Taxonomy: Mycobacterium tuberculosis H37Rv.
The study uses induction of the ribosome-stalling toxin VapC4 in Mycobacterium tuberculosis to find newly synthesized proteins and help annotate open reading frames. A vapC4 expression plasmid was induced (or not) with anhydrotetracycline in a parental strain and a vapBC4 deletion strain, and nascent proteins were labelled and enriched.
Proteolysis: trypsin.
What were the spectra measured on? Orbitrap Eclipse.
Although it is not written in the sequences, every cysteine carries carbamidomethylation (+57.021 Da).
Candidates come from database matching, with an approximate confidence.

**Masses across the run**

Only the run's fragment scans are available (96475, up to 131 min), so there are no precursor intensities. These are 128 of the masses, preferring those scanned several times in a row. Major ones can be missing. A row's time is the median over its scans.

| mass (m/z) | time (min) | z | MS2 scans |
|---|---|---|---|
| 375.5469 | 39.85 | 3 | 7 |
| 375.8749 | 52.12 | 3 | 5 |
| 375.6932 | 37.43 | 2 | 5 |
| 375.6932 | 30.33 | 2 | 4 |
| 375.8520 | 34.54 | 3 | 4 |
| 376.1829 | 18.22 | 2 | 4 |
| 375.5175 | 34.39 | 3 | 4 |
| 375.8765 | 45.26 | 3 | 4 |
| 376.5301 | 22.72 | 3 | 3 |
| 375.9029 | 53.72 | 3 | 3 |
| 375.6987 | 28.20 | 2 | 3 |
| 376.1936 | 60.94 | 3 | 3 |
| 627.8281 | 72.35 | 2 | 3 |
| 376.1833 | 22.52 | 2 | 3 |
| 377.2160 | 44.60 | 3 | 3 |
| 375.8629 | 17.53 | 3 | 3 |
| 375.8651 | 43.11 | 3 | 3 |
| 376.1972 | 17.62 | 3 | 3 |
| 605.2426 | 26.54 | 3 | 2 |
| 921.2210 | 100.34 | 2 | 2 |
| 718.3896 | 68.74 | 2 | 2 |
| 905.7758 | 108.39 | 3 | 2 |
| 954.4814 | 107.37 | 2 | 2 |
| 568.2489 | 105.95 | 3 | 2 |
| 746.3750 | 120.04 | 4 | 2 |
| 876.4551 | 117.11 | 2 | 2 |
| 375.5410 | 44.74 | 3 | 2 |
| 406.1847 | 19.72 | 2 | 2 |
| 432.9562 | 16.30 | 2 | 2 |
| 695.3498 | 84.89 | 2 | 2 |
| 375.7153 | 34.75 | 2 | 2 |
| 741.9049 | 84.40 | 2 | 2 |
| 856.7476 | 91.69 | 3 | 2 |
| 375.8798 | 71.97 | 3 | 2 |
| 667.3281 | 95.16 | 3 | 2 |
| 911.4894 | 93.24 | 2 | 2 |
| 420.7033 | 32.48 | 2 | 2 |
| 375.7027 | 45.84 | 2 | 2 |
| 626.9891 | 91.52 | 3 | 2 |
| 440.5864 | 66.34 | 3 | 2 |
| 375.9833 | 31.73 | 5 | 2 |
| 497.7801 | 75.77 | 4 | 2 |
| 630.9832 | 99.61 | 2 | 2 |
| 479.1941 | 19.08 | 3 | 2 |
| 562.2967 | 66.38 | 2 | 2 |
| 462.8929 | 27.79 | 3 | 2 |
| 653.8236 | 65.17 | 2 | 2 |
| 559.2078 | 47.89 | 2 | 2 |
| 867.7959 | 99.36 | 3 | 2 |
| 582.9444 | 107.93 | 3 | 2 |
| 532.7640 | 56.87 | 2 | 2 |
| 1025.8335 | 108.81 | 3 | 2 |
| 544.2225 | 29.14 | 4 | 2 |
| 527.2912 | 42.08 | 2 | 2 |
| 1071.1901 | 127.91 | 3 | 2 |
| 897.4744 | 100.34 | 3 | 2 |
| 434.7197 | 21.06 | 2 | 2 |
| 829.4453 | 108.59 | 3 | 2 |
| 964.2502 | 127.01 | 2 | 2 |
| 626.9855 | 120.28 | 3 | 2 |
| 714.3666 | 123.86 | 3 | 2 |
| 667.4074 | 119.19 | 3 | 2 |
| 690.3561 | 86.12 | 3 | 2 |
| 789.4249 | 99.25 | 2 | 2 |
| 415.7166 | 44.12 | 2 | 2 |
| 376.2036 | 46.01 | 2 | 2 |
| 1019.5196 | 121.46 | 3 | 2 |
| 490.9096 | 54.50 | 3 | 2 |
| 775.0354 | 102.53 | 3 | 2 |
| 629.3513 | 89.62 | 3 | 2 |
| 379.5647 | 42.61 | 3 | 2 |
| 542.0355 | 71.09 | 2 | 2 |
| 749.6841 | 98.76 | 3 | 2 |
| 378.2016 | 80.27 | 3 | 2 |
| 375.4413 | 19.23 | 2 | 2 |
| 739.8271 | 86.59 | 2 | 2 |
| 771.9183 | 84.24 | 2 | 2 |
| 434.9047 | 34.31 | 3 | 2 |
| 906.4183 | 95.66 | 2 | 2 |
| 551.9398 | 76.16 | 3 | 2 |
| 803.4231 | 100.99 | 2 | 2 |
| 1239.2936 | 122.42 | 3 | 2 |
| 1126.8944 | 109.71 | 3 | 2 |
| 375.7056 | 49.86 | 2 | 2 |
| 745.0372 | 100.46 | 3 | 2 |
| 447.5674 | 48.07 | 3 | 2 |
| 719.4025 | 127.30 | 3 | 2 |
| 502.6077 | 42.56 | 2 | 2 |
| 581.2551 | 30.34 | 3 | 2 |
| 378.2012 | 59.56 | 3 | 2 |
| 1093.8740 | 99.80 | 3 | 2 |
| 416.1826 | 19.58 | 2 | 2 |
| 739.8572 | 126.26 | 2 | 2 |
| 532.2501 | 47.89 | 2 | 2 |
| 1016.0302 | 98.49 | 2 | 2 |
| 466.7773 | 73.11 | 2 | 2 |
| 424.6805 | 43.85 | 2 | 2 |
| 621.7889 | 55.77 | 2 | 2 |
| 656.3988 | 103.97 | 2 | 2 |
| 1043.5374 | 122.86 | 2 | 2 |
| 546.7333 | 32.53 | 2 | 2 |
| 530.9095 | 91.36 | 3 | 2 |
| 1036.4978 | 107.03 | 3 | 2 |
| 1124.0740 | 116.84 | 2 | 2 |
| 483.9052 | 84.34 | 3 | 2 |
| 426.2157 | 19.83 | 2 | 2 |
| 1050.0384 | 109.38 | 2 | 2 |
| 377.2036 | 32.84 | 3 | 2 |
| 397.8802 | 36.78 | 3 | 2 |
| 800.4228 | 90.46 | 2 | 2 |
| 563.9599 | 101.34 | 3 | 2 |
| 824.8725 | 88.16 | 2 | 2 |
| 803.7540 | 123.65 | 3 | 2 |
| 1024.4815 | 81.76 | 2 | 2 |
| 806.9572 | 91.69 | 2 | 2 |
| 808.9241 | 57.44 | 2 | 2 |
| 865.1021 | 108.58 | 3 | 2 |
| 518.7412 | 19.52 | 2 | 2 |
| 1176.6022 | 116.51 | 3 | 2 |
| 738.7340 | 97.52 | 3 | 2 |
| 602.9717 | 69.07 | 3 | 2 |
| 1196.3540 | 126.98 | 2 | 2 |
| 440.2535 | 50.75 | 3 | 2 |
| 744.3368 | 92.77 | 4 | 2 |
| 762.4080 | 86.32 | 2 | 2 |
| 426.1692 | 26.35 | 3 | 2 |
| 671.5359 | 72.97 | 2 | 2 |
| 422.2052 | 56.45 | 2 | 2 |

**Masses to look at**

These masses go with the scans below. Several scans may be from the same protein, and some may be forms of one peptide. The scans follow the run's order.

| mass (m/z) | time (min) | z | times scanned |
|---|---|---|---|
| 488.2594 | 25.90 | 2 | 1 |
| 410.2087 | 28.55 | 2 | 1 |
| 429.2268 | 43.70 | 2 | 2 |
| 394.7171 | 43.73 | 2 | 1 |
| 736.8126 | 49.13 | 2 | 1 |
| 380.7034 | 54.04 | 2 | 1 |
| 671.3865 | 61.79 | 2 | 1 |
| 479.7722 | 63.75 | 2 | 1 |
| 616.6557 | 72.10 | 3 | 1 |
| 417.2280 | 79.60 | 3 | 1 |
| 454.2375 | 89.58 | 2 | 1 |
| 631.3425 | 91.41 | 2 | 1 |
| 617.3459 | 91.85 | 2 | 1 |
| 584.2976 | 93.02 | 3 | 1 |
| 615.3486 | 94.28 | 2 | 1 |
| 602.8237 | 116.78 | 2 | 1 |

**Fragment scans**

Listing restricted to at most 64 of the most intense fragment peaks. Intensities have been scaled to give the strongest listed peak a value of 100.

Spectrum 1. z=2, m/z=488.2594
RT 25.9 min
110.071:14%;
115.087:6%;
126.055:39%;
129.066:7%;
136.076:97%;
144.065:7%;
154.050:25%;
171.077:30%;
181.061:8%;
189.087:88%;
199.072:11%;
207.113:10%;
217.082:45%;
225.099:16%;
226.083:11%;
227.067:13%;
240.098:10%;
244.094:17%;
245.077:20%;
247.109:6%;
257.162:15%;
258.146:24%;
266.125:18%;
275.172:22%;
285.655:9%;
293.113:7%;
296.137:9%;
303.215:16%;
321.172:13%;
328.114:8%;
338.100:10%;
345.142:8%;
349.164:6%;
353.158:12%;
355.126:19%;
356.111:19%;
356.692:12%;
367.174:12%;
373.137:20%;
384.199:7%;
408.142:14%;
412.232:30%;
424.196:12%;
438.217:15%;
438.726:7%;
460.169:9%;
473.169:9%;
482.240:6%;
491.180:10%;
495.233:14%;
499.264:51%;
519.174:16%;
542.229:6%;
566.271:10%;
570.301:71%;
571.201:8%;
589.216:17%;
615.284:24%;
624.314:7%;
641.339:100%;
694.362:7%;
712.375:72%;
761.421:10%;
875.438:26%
Marked peaks:
m/z 303.215: y2 +KR
m/z 761.421: y6
m/z 438.726: y7^2 +D
m/z 257.162: y4-H2O^2
Candidate sequences:
- VDTEIDKR [90%]
Source protein: Transaldolase (tal, P9WG33)
Likely also present: SEQDEYAAASHQK (3+), giving b2 217.082, y2 275.172, b3 345.142, y3 412.232, b4 460.169, y4 499.264, y5 570.301, y6 641.339, y7 712.375, y8 875.438

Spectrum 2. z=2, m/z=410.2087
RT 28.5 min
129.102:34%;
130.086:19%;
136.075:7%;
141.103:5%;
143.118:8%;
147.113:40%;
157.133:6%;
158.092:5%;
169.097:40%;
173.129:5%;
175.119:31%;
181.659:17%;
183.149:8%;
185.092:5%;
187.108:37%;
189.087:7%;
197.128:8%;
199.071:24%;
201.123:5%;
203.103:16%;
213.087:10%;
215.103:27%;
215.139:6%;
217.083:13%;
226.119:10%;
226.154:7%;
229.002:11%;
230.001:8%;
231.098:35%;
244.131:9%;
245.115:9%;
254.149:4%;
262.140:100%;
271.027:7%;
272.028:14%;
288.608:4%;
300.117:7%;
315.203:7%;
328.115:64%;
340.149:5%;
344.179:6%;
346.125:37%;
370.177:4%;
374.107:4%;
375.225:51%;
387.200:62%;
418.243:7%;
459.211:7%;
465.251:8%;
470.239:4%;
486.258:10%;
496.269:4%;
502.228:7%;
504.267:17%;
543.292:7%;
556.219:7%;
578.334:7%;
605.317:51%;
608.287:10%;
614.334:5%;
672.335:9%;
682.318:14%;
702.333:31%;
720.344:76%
Marked peaks:
m/z 147.113: y1 +K
m/z 262.140: y2 +D
m/z 375.225: y3 +I
m/z 504.267: y4 +E
m/z 605.317: y5 +T
m/z 720.344: y6 +D
m/z 215.103: b2 +VD
m/z 129.102: y1-H2O
m/z 130.086: y1-NH3
m/z 244.131: y2-H2O
m/z 245.115: y2-NH3
m/z 486.258: y4-H2O
m/z 702.333: y6-H2O
m/z 187.108: a2
m/z 189.087: internal-DT-CO
m/z 199.071: internal-DT-H2O
m/z 203.103: internal-TE-CO
m/z 213.087: internal-TE-H2O
m/z 217.083: internal-DT
m/z 231.098: internal-TE
m/z 328.115: internal-DTE-H2O
m/z 344.179: internal-TEI
m/z 346.125: internal-DTE
m/z 459.211: internal-DTEI
Candidate sequences:
- VDTEIDK [99%]
Source protein: Transaldolase (tal, P9WG33)

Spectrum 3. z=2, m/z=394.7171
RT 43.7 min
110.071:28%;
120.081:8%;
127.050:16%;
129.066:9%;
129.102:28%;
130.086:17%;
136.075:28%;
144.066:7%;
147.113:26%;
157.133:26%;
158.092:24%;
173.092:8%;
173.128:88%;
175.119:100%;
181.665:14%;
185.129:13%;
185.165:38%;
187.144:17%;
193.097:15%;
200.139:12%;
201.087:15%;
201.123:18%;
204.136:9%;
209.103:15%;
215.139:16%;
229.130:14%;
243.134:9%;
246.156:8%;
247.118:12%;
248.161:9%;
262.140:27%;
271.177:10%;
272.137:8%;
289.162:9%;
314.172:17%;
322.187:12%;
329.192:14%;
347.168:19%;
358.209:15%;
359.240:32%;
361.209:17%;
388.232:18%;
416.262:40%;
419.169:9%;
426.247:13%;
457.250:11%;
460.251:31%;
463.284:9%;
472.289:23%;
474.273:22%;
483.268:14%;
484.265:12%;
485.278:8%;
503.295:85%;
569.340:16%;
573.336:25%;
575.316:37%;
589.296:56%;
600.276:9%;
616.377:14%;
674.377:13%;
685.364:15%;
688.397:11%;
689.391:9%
Marked peaks:
m/z 175.119: y1 +R
m/z 246.156: y2 +A
m/z 359.240: y3 +L
m/z 416.262: y4 +G
m/z 503.295: y5 +S
m/z 616.377: y6 +L
m/z 158.092: y1-NH3
m/z 229.130: y2-NH3
m/z 485.278: y5-H2O
Candidate sequences:
- GDLSGLAR [85%]

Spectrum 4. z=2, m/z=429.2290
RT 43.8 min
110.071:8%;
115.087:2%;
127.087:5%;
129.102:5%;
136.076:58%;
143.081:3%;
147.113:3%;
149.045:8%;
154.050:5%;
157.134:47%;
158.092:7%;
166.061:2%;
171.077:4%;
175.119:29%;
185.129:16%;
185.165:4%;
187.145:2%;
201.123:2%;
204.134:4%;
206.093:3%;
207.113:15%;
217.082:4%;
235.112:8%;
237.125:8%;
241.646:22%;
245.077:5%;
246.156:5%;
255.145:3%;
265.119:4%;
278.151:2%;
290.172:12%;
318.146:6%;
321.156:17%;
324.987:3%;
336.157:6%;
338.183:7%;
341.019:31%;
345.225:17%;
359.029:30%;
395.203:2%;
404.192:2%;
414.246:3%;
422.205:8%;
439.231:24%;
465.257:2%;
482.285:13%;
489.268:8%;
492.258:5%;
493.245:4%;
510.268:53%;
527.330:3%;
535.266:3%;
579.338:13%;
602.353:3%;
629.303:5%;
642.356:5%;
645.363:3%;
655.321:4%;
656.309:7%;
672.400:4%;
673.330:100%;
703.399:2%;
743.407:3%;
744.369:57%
Marked peaks:
m/z 175.119: y1 +R
m/z 338.183: y2 +Y
m/z 439.231: y3 +T
m/z 510.268: y4 +A
m/z 673.330: y5 +Y
m/z 744.369: y6 +A
m/z 185.129: b2 +LA
m/z 158.092: y1-NH3
m/z 321.156: y2-NH3
m/z 422.205: y3-NH3
m/z 492.258: y4-H2O
m/z 493.245: y4-NH3
m/z 655.321: y5-H2O
m/z 656.309: y5-NH3
m/z 157.134: a2
m/z 237.125: internal-TY-CO
m/z 265.119: internal-TY
m/z 318.146: internal-YAT-H2O
m/z 336.157: internal-YAT
m/z 136.076: Y immonium
Candidate sequences:
- LAYATYR [99%]
Source protein: Transaldolase (tal, P9WG33)
Likely also present: ITDLAAPR (2+), giving y4 414.246, y5 527.330, y6 642.356, y7 743.407

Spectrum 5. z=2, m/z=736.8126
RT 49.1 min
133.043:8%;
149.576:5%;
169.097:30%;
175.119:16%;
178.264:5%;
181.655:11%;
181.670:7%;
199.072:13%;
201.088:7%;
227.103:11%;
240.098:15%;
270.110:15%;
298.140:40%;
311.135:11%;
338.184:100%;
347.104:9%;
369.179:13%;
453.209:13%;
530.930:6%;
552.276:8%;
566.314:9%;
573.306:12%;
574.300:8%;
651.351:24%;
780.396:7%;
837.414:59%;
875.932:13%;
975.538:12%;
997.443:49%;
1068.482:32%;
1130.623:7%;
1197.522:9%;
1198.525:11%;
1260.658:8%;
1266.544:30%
Marked peaks: no ion series assigned
Candidate sequences: no peptide assigned

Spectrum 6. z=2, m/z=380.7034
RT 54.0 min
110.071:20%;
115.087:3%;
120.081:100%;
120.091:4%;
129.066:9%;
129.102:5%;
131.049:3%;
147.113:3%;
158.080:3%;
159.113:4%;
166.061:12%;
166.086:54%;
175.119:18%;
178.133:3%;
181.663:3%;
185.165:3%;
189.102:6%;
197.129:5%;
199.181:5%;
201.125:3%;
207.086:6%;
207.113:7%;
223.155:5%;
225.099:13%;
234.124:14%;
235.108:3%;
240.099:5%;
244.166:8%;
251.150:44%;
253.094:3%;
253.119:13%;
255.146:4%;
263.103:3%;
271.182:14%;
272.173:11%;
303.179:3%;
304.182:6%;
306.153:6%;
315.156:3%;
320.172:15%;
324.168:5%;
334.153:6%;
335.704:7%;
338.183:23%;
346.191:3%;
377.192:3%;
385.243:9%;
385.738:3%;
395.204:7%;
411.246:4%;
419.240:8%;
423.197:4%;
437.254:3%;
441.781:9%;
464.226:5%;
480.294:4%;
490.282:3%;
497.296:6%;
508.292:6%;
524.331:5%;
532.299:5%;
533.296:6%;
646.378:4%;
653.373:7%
Marked peaks:
m/z 166.086: y1 +F
m/z 253.119: y2 +S
m/z 251.150: b2 +IH
m/z 338.183: b3 +S
m/z 437.254: b4 +V
m/z 508.292: b5 +A
m/z 235.108: y2-H2O
m/z 315.156: y6-H2O^2
m/z 320.172: b3-H2O
m/z 419.240: b4-H2O
m/z 490.282: b5-H2O
m/z 223.155: a2
m/z 480.294: a5
m/z 207.086: internal-HS-H2O
m/z 225.099: internal-HS
m/z 324.168: internal-HSV
m/z 395.204: internal-HSVA
m/z 110.071: H immonium
m/z 120.081: F immonium
Candidate sequences:
- IHSVASF [95%]
Source protein: Transaldolase (tal, P9WG33)

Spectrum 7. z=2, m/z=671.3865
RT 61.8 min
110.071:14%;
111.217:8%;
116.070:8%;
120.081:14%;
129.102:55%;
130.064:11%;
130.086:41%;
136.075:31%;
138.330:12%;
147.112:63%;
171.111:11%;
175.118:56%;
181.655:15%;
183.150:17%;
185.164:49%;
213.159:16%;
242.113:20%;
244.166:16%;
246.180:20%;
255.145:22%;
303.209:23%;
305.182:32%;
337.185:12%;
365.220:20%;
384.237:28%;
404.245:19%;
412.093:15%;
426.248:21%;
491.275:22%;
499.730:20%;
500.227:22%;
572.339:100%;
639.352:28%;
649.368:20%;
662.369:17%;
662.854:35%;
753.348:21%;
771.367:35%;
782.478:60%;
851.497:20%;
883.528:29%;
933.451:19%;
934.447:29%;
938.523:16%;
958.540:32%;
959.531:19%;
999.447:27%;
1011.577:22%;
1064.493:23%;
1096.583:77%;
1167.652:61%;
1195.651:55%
Marked peaks:
m/z 147.112: y1 +K
m/z 246.180: y2 +V
m/z 404.245: y4 +TG
m/z 491.275: y5 +S
m/z 958.540: y9
m/z 384.237: b3 +VQR
m/z 851.497: b7
m/z 426.248: b7^2
m/z 938.523: b8 +S
m/z 1096.583: b10 +TG
m/z 1195.651: b11 +V
m/z 129.102: y1-H2O
m/z 130.086: y1-NH3
m/z 1167.652: a11
m/z 662.369: precursor-H2O^2
Candidate sequences:
- VQRPLWASTGVK [90%]
Source protein: Transaldolase (tal, P9WG33)

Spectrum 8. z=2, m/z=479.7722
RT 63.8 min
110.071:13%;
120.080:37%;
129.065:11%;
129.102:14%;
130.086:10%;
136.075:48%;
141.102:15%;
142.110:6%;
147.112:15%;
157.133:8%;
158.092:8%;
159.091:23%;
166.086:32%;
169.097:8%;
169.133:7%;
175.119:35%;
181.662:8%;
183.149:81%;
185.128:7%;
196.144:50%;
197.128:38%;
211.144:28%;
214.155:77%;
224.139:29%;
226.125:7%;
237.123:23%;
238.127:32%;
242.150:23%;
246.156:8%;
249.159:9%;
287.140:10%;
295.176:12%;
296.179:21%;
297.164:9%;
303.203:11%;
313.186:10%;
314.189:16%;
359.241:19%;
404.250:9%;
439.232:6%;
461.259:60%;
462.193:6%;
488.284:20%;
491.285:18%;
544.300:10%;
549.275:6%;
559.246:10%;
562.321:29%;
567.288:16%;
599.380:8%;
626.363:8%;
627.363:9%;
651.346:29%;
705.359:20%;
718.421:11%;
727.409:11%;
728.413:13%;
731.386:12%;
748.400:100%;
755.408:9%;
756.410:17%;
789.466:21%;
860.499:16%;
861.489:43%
Relative to scan 7, this peptide measures about 383.23 Da lighter. The peaks in common include that scan's y1, y4 and y5.
Marked peaks:
m/z 147.112: y1 +K
m/z 303.203: y3 +GV
m/z 404.250: y4 +T
m/z 491.285: y5 +S
m/z 562.321: y6 +A
m/z 748.400: y7 +W
m/z 861.489: y8 +L
m/z 211.144: b2 +PL
m/z 129.102: y1-H2O
m/z 130.086: y1-NH3
m/z 183.149: a2
m/z 159.091: W immonium
Candidate sequences:
- PLWASTGVK [99%]
Source protein: Transaldolase (tal, P9WG33)

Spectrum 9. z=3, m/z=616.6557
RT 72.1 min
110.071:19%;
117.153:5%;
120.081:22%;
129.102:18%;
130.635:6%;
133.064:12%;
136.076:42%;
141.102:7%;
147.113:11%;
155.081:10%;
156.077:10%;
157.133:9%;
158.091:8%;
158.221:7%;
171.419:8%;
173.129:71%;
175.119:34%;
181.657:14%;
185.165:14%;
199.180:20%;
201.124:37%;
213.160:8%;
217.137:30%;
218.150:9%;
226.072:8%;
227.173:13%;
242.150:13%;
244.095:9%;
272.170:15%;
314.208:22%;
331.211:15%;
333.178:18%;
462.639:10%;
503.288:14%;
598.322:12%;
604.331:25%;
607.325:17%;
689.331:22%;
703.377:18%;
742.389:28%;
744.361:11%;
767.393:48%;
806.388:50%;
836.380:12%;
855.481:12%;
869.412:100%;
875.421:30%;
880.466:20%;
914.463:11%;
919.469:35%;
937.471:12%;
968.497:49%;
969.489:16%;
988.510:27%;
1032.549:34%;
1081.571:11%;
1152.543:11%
Marked peaks:
m/z 147.113: y1 +K
m/z 218.150: y2 +A
m/z 333.178: y3 +D
m/z 503.288: y5 +AV
m/z 604.331: y6 +T
m/z 767.393: y7 +Y
m/z 880.466: y8 +I
m/z 869.412: b9
m/z 968.497: b10 +V
m/z 1081.571: b11 +I
m/z 129.102: y1-H2O
m/z 201.124: y2-NH3
m/z 244.095: internal-GAD
m/z 136.076: Y immonium
Candidate sequences:
- RPAEATGADVIYTAVDAK [90%]
Source protein: Conserved protein (Rv0121c, O07171)
Likely also present: MLLGDGTVDGVR (2+), giving y1 175.119, y3 331.211, y7 703.377, y9 875.421, y10 988.510

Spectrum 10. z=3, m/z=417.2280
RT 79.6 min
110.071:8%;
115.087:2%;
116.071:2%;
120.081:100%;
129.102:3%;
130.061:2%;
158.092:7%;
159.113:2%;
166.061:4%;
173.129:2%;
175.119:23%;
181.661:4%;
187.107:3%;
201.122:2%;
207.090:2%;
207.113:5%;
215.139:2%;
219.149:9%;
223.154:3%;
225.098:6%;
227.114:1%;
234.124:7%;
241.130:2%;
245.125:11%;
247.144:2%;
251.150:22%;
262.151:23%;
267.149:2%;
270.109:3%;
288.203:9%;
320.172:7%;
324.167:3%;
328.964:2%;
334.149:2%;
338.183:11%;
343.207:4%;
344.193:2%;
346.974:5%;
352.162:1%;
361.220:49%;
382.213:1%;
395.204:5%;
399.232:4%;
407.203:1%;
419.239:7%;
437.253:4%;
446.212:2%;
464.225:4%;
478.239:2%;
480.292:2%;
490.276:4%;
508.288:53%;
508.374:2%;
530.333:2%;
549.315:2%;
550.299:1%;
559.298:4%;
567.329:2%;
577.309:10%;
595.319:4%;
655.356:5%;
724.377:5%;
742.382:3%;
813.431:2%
Compared with scan 6, the neutral mass is about 489.27 Da heavier. Shared peaks include that scan's b2, b3, b4 and b5. Shifted by that mass: that scan's y1 to 655.356 (y5 here).
Marked peaks:
m/z 175.119: y1 +R
m/z 262.151: y2 +S
m/z 361.220: y3 +V
m/z 655.356: y5 +FF
m/z 813.431: y7 +AS
m/z 251.150: b2 +IH
m/z 338.183: b3 +S
m/z 437.253: b4 +V
m/z 508.288: b5 +A
m/z 595.319: b6 +S
m/z 742.382: b7 +F
m/z 158.092: y1-NH3
m/z 245.125: y2-NH3
m/z 343.207: y3-H2O
m/z 344.193: y3-NH3
m/z 320.172: b3-H2O
m/z 419.239: b4-H2O
m/z 490.276: b5-H2O
m/z 577.309: b6-H2O
m/z 724.377: b7-H2O
m/z 223.154: a2
m/z 480.292: a5
m/z 567.329: a6
m/z 159.113: internal-SV-CO
m/z 187.107: internal-SV
m/z 219.149: internal-FV-CO
m/z 225.098: internal-HS
m/z 247.144: internal-FV
m/z 324.167: internal-HSV
m/z 395.204: internal-HSVA
m/z 110.071: H immonium
m/z 120.081: F immonium
Candidate sequences:
- IHSVASFFVSR [99%]
Source protein: Transaldolase (tal, P9WG33)

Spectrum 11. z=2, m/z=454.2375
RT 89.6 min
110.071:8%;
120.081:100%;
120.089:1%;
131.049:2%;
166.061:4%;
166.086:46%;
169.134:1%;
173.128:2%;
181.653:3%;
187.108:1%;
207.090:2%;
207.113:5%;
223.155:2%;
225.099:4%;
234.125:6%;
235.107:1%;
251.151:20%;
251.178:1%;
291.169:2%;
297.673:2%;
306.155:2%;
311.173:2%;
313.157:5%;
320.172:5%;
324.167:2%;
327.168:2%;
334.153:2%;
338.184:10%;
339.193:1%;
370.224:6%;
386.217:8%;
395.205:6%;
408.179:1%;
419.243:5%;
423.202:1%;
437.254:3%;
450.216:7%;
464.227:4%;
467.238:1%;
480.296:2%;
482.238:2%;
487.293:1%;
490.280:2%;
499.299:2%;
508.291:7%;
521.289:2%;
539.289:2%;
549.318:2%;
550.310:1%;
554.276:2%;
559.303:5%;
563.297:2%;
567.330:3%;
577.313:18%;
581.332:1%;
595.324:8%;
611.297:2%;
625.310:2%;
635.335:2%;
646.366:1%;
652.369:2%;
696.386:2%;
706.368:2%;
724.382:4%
Relative to scan 6, this peptide measures about 147.07 Da heavier. The peaks in common include scan 6's b2, b3, b4, b5 and y1.
Marked peaks:
m/z 166.086: y1 +F
m/z 313.157: y2 +F
m/z 251.151: b2 +IH
m/z 338.184: b3 +S
m/z 437.254: b4 +V
m/z 508.291: b5 +A
m/z 595.324: b6 +S
m/z 320.172: b3-H2O
m/z 419.243: b4-H2O
m/z 490.280: b5-H2O
m/z 577.313: b6-H2O
m/z 724.382: b7-H2O
m/z 223.155: a2
m/z 480.296: a5
m/z 567.330: a6
m/z 187.108: internal-SV
m/z 207.090: internal-HS-H2O
m/z 207.113: internal-SF-CO
m/z 225.099: internal-HS
m/z 235.107: internal-SF
m/z 306.155: internal-HSV-H2O
m/z 324.167: internal-HSV
m/z 395.205: internal-HSVA
m/z 110.071: H immonium
m/z 120.081: F immonium
Candidate sequences:
- IHSVASFF [99%]
Source protein: Transaldolase (tal, P9WG33)

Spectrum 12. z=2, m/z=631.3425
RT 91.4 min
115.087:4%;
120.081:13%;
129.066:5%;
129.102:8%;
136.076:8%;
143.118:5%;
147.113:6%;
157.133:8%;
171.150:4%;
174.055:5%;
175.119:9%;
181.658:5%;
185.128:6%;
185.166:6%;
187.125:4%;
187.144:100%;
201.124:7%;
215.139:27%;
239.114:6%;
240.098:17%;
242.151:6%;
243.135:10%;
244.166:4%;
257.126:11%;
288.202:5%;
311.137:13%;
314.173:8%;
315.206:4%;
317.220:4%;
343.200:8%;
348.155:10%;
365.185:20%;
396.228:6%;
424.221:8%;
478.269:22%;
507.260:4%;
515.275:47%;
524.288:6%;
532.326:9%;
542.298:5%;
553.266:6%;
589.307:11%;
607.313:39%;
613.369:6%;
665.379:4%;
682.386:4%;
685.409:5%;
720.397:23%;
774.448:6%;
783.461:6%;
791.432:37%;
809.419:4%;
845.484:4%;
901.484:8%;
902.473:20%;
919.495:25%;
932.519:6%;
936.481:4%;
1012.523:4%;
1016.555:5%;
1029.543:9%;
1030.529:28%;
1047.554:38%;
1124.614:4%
Marked peaks:
m/z 147.113: y1 +K
m/z 365.185: y2 +W[Dioxidation]
m/z 478.269: y3 +L
m/z 607.313: y4 +E
m/z 720.397: y5 +I
m/z 791.432: y6 +A
m/z 919.495: y7 +Q
m/z 1047.554: y8 +Q
m/z 215.139: b2 +TI
m/z 343.200: b3 +Q
m/z 542.298: b5 +QA
m/z 129.102: y1-H2O
m/z 348.155: y2-NH3
m/z 589.307: y4-H2O
m/z 901.484: y7-H2O
m/z 902.473: y7-NH3
m/z 1029.543: y8-H2O
m/z 1030.529: y8-NH3
m/z 515.275: y8-H2O^2
m/z 524.288: b5-H2O
m/z 187.144: a2
m/z 315.206: a3
m/z 157.133: internal-AI-CO
m/z 185.128: internal-AI
m/z 242.151: internal-IQ
m/z 243.135: internal-IE
m/z 257.126: internal-QQ
m/z 314.173: internal-AIE
Candidate sequences:
- TIQQAIELW[Dioxidation]K [90%]
Source protein: Transaldolase (tal, P9WG33)

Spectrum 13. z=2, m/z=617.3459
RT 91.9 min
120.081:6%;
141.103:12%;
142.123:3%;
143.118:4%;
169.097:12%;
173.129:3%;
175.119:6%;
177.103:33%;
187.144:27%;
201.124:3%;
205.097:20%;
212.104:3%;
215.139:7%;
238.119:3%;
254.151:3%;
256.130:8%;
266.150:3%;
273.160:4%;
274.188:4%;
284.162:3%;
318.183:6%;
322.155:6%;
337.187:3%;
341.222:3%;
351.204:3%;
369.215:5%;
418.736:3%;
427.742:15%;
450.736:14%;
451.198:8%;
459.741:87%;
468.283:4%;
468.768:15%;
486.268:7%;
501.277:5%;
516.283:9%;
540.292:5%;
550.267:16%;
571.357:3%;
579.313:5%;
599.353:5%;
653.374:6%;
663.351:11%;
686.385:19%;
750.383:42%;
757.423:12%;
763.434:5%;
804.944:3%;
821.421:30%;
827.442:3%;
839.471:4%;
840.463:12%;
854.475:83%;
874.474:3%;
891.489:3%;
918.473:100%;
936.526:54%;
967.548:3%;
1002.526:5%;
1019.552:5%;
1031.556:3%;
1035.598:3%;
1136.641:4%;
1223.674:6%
Marked peaks: no ion series assigned
Candidate sequences: no peptide assigned

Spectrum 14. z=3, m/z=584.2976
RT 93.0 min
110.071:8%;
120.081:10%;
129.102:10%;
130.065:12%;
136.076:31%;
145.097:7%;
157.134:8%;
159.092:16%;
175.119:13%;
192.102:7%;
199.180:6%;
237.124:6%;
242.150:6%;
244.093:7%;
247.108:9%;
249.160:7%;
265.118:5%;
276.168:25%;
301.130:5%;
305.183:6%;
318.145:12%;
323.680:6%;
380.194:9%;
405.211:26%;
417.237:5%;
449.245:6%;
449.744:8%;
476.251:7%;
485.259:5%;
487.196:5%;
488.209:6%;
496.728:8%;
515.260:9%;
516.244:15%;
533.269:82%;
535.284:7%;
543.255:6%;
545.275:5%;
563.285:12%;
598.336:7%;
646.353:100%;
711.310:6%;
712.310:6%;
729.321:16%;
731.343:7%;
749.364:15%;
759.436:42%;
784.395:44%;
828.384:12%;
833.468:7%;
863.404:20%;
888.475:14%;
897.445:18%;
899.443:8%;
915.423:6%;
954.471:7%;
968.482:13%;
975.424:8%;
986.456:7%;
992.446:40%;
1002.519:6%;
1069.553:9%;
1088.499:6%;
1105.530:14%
Marked peaks:
m/z 175.119: y1 +R
m/z 533.269: y4 +QET
m/z 646.353: y5 +L
m/z 323.680: y5^2
m/z 759.436: y6 +L
m/z 888.475: y7 +E
m/z 1002.519: y8 +N
m/z 276.168: b2 +KF
m/z 405.211: b3 +E
m/z 476.251: b4 +A
m/z 563.285: b5 +S
m/z 749.364: b6 +W
m/z 863.404: b7 +N
m/z 992.446: b8 +E
m/z 496.728: b8^2
m/z 1105.530: b9 +L
m/z 515.260: y4-H2O
m/z 516.244: y4-NH3
m/z 545.275: b5-H2O
m/z 731.343: b6-H2O
m/z 975.424: b8-NH3
m/z 488.209: b8-NH3^2
m/z 1088.499: b9-NH3
m/z 535.284: a5
m/z 242.150: internal-LQ
m/z 244.093: internal-NE
m/z 301.130: internal-WN
m/z 120.081: F immonium
m/z 159.092: W immonium
Candidate sequences:
- KFEASWNELLQETR [99%]
Source protein: Transaldolase (tal, P9WG33)
Likely also present: ELHYADVSALYTAIGEGHVSAK (4+), giving y3 305.183, b3 380.194, b4 543.255, b6 729.321, y8 784.395, b7 828.384, b8 915.423, b9 986.456

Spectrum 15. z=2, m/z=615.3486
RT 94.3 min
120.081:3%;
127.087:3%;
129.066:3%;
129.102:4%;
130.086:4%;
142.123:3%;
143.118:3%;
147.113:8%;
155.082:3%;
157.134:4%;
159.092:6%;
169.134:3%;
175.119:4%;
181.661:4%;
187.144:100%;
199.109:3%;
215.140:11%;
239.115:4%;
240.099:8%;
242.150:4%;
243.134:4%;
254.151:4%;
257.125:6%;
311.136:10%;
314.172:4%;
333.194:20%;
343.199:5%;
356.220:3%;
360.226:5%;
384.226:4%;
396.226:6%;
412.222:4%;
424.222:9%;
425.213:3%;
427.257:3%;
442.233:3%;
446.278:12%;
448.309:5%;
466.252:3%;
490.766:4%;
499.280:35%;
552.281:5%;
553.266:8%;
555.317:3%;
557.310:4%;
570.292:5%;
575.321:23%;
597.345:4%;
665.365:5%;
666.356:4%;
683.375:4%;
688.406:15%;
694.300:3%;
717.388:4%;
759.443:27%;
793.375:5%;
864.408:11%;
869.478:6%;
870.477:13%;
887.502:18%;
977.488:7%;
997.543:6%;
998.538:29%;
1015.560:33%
Against scan 12, this peptide measures about 31.99 Da lighter. Recurring here: scan 12's b2, b3 and y1. Moved by the same mass: scan 12's y2 to 333.194, y3 to 446.278, y4 to 575.321, y5 to 688.406, y6 to 759.443.
Marked peaks:
m/z 147.113: y1 +K
m/z 333.194: y2 +W
m/z 446.278: y3 +L
m/z 575.321: y4 +E
m/z 688.406: y5 +I
m/z 759.443: y6 +A
m/z 887.502: y7 +Q
m/z 1015.560: y8 +Q
m/z 215.140: b2 +TI
m/z 343.199: b3 +Q
m/z 129.102: y1-H2O
m/z 130.086: y1-NH3
m/z 557.310: y4-H2O
m/z 870.477: y7-NH3
m/z 997.543: y8-H2O
m/z 998.538: y8-NH3
m/z 499.280: y8-H2O^2
m/z 187.144: a2
m/z 242.150: internal-IQ
m/z 243.134: internal-IE
m/z 257.125: internal-QQ
m/z 314.172: internal-AIE
m/z 356.220: internal-IEL
m/z 427.257: internal-AIEL
m/z 442.233: internal-QAIE
m/z 159.092: W immonium
Candidate sequences:
- TIQQAIELWK [99%]
Source protein: Transaldolase (tal, P9WG33)
Likely also present: GPVIAVSDWMR (2+), giving b2 155.082, y1 175.119, b3 254.151, y5 694.300, y6 793.375, y7 864.408, y8 977.488

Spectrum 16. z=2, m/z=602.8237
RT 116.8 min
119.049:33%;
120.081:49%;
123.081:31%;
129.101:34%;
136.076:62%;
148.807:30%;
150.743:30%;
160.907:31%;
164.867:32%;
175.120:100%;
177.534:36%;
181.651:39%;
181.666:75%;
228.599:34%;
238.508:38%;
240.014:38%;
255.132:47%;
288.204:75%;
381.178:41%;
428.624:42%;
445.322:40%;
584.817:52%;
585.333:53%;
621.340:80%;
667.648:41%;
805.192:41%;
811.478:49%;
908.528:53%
Marked peaks: no ion series assigned
Candidate sequences: none found

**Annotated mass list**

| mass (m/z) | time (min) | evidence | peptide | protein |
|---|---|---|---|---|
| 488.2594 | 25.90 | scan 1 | VDTEIDKR | tal |
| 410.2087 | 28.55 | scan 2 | VDTEIDK | tal |
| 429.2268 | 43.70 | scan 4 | LAYATYR | tal |
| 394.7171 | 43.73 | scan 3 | GDLSGLAR | - |
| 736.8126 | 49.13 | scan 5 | no label | - |
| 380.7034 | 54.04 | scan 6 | IHSVASF | tal |
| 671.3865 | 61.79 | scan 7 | VQRPLWASTGVK | tal |
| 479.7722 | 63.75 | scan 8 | PLWASTGVK | tal |
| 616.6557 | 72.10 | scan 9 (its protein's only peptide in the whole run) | RPAEATGADVIYTAVDAK | Conserved protein (O07171) (rests on one peptide) |
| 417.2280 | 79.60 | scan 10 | IHSVASFFVSR | tal |
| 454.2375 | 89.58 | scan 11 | IHSVASFF | tal |
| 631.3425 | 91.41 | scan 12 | TIQQAIELW[Dioxidation]K | tal |
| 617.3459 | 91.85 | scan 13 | no label | - |
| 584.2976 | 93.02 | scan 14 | KFEASWNELLQETR | tal |
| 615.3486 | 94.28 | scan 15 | TIQQAIELWK | tal |
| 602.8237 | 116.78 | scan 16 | no label | - |

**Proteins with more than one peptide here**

- Scans 1, 2, 4, 6, 7, 8, 10, 11, 12, 14 and 15: 10 peptides of Transaldolase (tal, P9WG33). These scans cover residues 124-133, 199-217, 240-246, 265-276 and 352-365 of its 373 residues.